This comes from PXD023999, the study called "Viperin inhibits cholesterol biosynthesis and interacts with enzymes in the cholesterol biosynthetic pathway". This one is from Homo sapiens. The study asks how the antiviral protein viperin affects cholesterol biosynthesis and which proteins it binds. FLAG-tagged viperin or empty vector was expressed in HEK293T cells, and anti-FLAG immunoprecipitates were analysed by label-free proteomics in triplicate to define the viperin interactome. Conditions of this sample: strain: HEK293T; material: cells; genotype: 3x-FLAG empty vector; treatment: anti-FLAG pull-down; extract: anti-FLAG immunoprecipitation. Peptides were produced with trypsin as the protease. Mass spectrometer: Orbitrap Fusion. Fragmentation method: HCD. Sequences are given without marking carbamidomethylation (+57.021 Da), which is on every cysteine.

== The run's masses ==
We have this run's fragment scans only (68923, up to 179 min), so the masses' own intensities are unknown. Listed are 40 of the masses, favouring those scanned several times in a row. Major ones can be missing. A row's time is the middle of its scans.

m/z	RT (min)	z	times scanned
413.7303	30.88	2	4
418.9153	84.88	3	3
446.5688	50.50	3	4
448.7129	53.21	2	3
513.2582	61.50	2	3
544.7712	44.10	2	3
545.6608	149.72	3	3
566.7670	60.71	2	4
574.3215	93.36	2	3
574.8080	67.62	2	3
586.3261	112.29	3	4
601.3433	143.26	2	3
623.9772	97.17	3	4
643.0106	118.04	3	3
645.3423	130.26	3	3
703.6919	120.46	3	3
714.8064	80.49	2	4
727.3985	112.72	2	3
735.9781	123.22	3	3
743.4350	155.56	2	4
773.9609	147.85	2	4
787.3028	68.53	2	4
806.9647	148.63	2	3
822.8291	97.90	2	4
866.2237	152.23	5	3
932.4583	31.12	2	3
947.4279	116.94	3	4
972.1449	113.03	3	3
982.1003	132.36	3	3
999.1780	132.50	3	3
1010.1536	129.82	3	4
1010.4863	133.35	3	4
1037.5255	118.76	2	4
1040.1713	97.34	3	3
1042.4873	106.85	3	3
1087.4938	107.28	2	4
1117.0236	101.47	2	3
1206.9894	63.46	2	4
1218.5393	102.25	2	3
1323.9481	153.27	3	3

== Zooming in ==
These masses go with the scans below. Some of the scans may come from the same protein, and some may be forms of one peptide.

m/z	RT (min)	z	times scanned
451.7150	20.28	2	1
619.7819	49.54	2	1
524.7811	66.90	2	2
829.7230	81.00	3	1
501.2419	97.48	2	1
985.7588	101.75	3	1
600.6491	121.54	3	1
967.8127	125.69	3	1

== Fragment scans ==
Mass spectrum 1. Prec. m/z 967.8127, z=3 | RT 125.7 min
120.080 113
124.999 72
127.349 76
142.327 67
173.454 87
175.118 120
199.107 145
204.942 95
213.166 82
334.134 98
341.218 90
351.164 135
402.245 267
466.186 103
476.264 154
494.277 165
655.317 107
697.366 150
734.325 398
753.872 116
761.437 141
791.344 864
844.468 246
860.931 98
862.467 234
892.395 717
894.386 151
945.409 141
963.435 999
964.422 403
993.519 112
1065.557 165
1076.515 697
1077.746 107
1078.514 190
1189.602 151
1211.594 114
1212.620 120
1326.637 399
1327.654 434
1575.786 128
Interpretation: AIHTAPVATMAFDPTSTLLATGGCDGAVR
P(correct): 90%
Assigned peaks:
120.080 113 Imm-F
124.999 72 n/a
127.349 76 n/a
142.327 67 n/a
173.454 87 n/a
175.118 120 y1
199.107 145 internal PT
204.942 95 n/a
213.166 82 n/a
334.134 98 n/a
341.218 90 n/a
351.164 135 n/a
402.245 267 y4
466.186 103 n/a
476.264 154 b5-H2O
494.277 165 b5
655.317 107 n/a
697.366 150 n/a
734.325 398 y7
753.872 116 b15-H2O^2
761.437 141 b8
791.344 864 y8
844.468 246 b9-H2O
860.931 98 n/a
862.467 234 b9
892.395 717 y9
894.386 151 n/a
945.409 141 y10-H2O
963.435 999 y10
964.422 403 n/a
993.519 112 b10
1065.557 165 n/a
1076.515 697 y11
1077.746 107 n/a
1078.514 190 n/a
1189.602 151 y12
1211.594 114 n/a
1212.620 120 n/a
1326.637 399 b13
1327.654 434 n/a
1575.786 128 y16

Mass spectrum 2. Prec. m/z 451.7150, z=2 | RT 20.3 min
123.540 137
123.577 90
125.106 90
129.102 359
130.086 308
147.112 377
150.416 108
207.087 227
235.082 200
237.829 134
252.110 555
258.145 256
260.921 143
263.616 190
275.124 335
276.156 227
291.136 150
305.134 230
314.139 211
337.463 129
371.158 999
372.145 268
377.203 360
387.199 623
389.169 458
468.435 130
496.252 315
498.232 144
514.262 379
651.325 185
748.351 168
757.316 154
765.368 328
Interpretation: HNHHTEK
P(correct): 99%
Assigned peaks:
123.540 137 n/a
123.577 90 n/a
125.106 90 n/a
129.102 359 y1-H2O
130.086 308 y1-NH3
147.112 377 y1
150.416 108 n/a
207.087 227 n/a
235.082 200 b2-NH3
237.829 134 n/a
252.110 555 b2
258.145 256 y2-H2O
260.921 143 n/a
263.616 190 b4^2
275.124 335 internal HH
276.156 227 y2
291.136 150 n/a
305.134 230 b5-H2O^2
314.139 211 b5^2
337.463 129 n/a
371.158 999 b3-H2O
372.145 268 b3-NH3
377.203 360 y3
387.199 623 n/a
389.169 458 b3
468.435 130 n/a
496.252 315 y4-H2O
498.232 144 n/a
514.262 379 y4
651.325 185 y5
748.351 168 y6-NH3
757.316 154 n/a
765.368 328 y6

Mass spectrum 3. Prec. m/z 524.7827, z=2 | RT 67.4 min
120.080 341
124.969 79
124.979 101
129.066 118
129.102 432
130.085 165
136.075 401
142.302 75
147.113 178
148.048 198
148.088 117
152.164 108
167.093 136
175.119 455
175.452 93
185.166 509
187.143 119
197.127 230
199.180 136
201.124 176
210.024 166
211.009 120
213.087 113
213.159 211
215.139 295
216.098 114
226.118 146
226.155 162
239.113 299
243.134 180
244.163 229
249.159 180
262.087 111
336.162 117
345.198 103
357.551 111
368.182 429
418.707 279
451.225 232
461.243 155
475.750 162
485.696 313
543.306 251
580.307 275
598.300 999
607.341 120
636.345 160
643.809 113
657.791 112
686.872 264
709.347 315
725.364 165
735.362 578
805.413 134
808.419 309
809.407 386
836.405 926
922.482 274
Interpretation: VLTHFFER
P(correct): 98%
Assigned peaks:
120.080 341 Imm-F
124.969 79 n/a
124.979 101 n/a
129.066 118 n/a
129.102 432 n/a
130.085 165 n/a
136.075 401 n/a
142.302 75 n/a
147.113 178 n/a
148.048 198 n/a
148.088 117 n/a
152.164 108 n/a
167.093 136 n/a
175.119 455 y1
175.452 93 n/a
185.166 509 a2
187.143 119 n/a
197.127 230 n/a
199.180 136 n/a
201.124 176 n/a
210.024 166 n/a
211.009 120 n/a
213.087 113 n/a
213.159 211 b2
215.139 295 n/a
216.098 114 n/a
226.118 146 n/a
226.155 162 n/a
239.113 299 n/a
243.134 180 n/a
244.163 229 n/a
249.159 180 n/a
262.087 111 n/a
336.162 117 n/a
345.198 103 n/a
357.551 111 n/a
368.182 429 y5^2
418.707 279 y6^2
451.225 232 y3
461.243 155 n/a
475.750 162 n/a
485.696 313 n/a
543.306 251 n/a
580.307 275 n/a
598.300 999 y4
607.341 120 n/a
636.345 160 n/a
643.809 113 n/a
657.791 112 n/a
686.872 264 n/a
709.347 315 n/a
725.364 165 n/a
735.362 578 y5
805.413 134 n/a
808.419 309 n/a
809.407 386 n/a
836.405 926 y6
922.482 274 n/a

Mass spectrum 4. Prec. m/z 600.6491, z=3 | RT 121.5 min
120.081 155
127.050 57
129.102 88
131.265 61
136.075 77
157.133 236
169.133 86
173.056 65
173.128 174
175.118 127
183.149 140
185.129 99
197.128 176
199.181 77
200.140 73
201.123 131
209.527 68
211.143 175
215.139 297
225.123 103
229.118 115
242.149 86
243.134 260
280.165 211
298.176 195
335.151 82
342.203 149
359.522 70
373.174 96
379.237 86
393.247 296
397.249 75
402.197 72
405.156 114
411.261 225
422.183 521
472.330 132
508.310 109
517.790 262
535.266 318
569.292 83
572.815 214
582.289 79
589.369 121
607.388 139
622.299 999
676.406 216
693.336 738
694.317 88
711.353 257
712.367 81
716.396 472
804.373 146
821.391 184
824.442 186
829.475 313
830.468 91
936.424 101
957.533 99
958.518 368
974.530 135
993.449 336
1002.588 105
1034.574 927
Interpretation: PLSLPVSLGDQASISCR
P(correct): 99%
Assigned peaks:
120.081 155 n/a
127.050 57 n/a
129.102 88 n/a
131.265 61 n/a
136.075 77 n/a
157.133 236 n/a
169.133 86 internal PV-CO
173.056 65 internal GD
173.128 174 internal LS-CO
175.118 127 y1
183.149 140 a2
185.129 99 n/a
197.128 176 internal PV
199.181 77 n/a
200.140 73 n/a
201.123 131 internal LS
209.527 68 n/a
211.143 175 b2
215.139 297 n/a
225.123 103 n/a
229.118 115 n/a
242.149 86 n/a
243.134 260 n/a
280.165 211 b3-H2O
298.176 195 b3
335.151 82 y2
342.203 149 n/a
359.522 70 n/a
373.174 96 internal SLGD
379.237 86 n/a
393.247 296 b4-H2O
397.249 75 n/a
402.197 72 y7-H2O^2
405.156 114 y3-NH3
411.261 225 b4
422.183 521 y3
472.330 132 n/a
508.310 109 b5
517.790 262 n/a
535.266 318 y4
569.292 83 internal PVSLGD
572.815 214 n/a
582.289 79 n/a
589.369 121 b6-H2O
607.388 139 b6
622.299 999 y5
676.406 216 b7-H2O
693.336 738 y6
694.317 88 n/a
711.353 257 n/a
712.367 81 n/a
716.396 472 n/a
804.373 146 y7-NH3
821.391 184 y7
824.442 186 n/a
829.475 313 n/a
830.468 91 n/a
936.424 101 y8
957.533 99 n/a
958.518 368 n/a
974.530 135 n/a
993.449 336 y9
1002.588 105 n/a
1034.574 927 n/a

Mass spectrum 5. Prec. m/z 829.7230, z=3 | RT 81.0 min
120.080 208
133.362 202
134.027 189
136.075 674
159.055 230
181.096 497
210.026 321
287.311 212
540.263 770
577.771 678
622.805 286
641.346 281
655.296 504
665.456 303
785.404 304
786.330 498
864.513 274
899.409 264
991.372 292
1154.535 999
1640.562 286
Interpretation: IPYQSPVSSSESAPGTIMN[Deamidated]GHGGGR
P(correct): 90%
Assigned peaks:
120.080 208 n/a
133.362 202 n/a
134.027 189 n/a
136.075 674 Imm-Y
159.055 230 n/a
181.096 497 n/a
210.026 321 n/a
287.311 212 n/a
540.263 770 y6
577.771 678 y12^2
622.805 286 n/a
641.346 281 n/a
655.296 504 y7
665.456 303 n/a
785.404 304 n/a
786.330 498 y8
864.513 274 n/a
899.409 264 y9
991.372 292 n/a
1154.535 999 y12
1640.562 286 n/a

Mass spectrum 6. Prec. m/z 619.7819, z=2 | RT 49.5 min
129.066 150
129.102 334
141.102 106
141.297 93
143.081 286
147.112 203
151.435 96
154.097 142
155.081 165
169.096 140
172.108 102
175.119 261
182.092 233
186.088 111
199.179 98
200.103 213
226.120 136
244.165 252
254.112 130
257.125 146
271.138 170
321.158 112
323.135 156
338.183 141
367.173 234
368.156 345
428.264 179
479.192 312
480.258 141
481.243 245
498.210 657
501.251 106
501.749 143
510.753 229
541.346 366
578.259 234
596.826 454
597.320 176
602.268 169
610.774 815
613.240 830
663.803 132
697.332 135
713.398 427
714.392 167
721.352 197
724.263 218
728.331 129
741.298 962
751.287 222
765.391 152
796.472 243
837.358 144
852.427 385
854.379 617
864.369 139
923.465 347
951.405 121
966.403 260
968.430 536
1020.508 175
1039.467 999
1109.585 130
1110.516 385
Interpretation: QAANLQDCYR
P(correct): 99%
Assigned peaks:
129.066 150 n/a
129.102 334 n/a
141.102 106 n/a
141.297 93 n/a
143.081 286 internal AA
147.112 203 n/a
151.435 96 n/a
154.097 142 n/a
155.081 165 n/a
169.096 140 n/a
172.108 102 a2
175.119 261 y1
182.092 233 b2-H2O
186.088 111 internal AN
199.179 98 n/a
200.103 213 b2
226.120 136 n/a
244.165 252 n/a
254.112 130 b3-NH3
257.125 146 internal AAN
271.138 170 b3
321.158 112 y2-NH3
323.135 156 n/a
338.183 141 y2
367.173 234 b4-H2O
368.156 345 b4-NH3
428.264 179 n/a
479.192 312 n/a
480.258 141 b5-H2O
481.243 245 b5-NH3
498.210 657 y3
501.251 106 n/a
501.749 143 n/a
510.753 229 n/a
541.346 366 n/a
578.259 234 n/a
596.826 454 n/a
597.320 176 n/a
602.268 169 n/a
610.774 815 precursor-H2O^2
613.240 830 y4
663.803 132 n/a
697.332 135 n/a
713.398 427 n/a
714.392 167 n/a
721.352 197 n/a
724.263 218 y5-NH3
728.331 129 n/a
741.298 962 y5
751.287 222 n/a
765.391 152 n/a
796.472 243 n/a
837.358 144 y6-NH3
852.427 385 n/a
854.379 617 y6
864.369 139 n/a
923.465 347 n/a
951.405 121 y7-NH3
966.403 260 n/a
968.430 536 y7
1020.508 175 n/a
1039.467 999 y8
1109.585 130 n/a
1110.516 385 y9

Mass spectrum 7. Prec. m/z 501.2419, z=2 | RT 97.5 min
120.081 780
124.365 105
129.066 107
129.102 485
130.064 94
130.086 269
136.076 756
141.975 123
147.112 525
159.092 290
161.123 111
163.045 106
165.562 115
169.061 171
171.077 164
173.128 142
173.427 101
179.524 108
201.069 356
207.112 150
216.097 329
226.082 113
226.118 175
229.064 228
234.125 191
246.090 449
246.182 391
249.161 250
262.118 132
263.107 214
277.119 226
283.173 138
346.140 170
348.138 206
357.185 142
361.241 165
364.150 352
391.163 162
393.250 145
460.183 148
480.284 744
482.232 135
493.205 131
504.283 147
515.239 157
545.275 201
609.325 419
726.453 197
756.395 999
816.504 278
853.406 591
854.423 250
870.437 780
Interpretation: MNFESFVK
P(correct): 99%
Assigned peaks:
120.081 780 Imm-F
124.365 105 n/a
129.066 107 n/a
129.102 485 y1-H2O
130.064 94 n/a
130.086 269 y1-NH3
136.076 756 n/a
141.975 123 n/a
147.112 525 y1
159.092 290 n/a
161.123 111 n/a
163.045 106 n/a
165.562 115 n/a
169.061 171 n/a
171.077 164 n/a
173.128 142 n/a
173.427 101 n/a
179.524 108 n/a
201.069 356 n/a
207.112 150 n/a
216.097 329 n/a
226.082 113 n/a
226.118 175 n/a
229.064 228 b2-NH3
234.125 191 internal NF-CO
246.090 449 b2
246.182 391 y2
249.161 250 n/a
262.118 132 internal NF
263.107 214 n/a
277.119 226 internal FE
283.173 138 n/a
346.140 170 internal FES-H2O
348.138 206 n/a
357.185 142 n/a
361.241 165 n/a
364.150 352 internal FES
391.163 162 internal NFE
393.250 145 y3
460.183 148 n/a
480.284 744 y4
482.232 135 n/a
493.205 131 n/a
504.283 147 n/a
515.239 157 n/a
545.275 201 n/a
609.325 419 y5
726.453 197 n/a
756.395 999 y6
816.504 278 n/a
853.406 591 y7-NH3
854.423 250 n/a
870.437 780 y7

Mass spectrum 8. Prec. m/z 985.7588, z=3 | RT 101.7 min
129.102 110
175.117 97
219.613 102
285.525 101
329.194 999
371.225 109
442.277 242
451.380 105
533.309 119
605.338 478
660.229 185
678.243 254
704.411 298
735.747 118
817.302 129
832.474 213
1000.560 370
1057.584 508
Interpretation: TCETGEPMEAESGDTSSEGPAQVYLPGR
P(correct): 90%
Assigned peaks:
129.102 110 n/a
175.117 97 y1
219.613 102 n/a
285.525 101 n/a
329.194 999 y3
371.225 109 n/a
442.277 242 y4
451.380 105 n/a
533.309 119 n/a
605.338 478 y5
660.229 185 b6-H2O
678.243 254 b6
704.411 298 y6
735.747 118 n/a
817.302 129 n/a
832.474 213 y7
1000.560 370 y9
1057.584 508 y10

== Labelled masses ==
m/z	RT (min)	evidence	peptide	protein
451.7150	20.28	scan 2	HNHHTEK	-
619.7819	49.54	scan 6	QAANLQDCYR	MSH2
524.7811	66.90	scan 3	VLTHFFER	PM20D2
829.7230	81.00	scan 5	IPYQSPVSSSESAPGTIMN[Deamidated]GHGGGR	UBAP2
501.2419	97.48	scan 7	MNFESFVK	MSH2
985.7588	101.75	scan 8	TCETGEPMEAESGDTSSEGPAQVYLPGR	GRWD1
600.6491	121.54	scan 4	PLSLPVSLGDQASISCR	-
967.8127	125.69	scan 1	AIHTAPVATMAFDPTSTLLATGGCDGAVR	TBL3

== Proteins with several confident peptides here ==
- Scans 6 and 7: 2 peptides of DNA mismatch repair protein Msh2 (MSH2, P43246). These scans cover residues 83-90 and 397-406 of its 934 residues.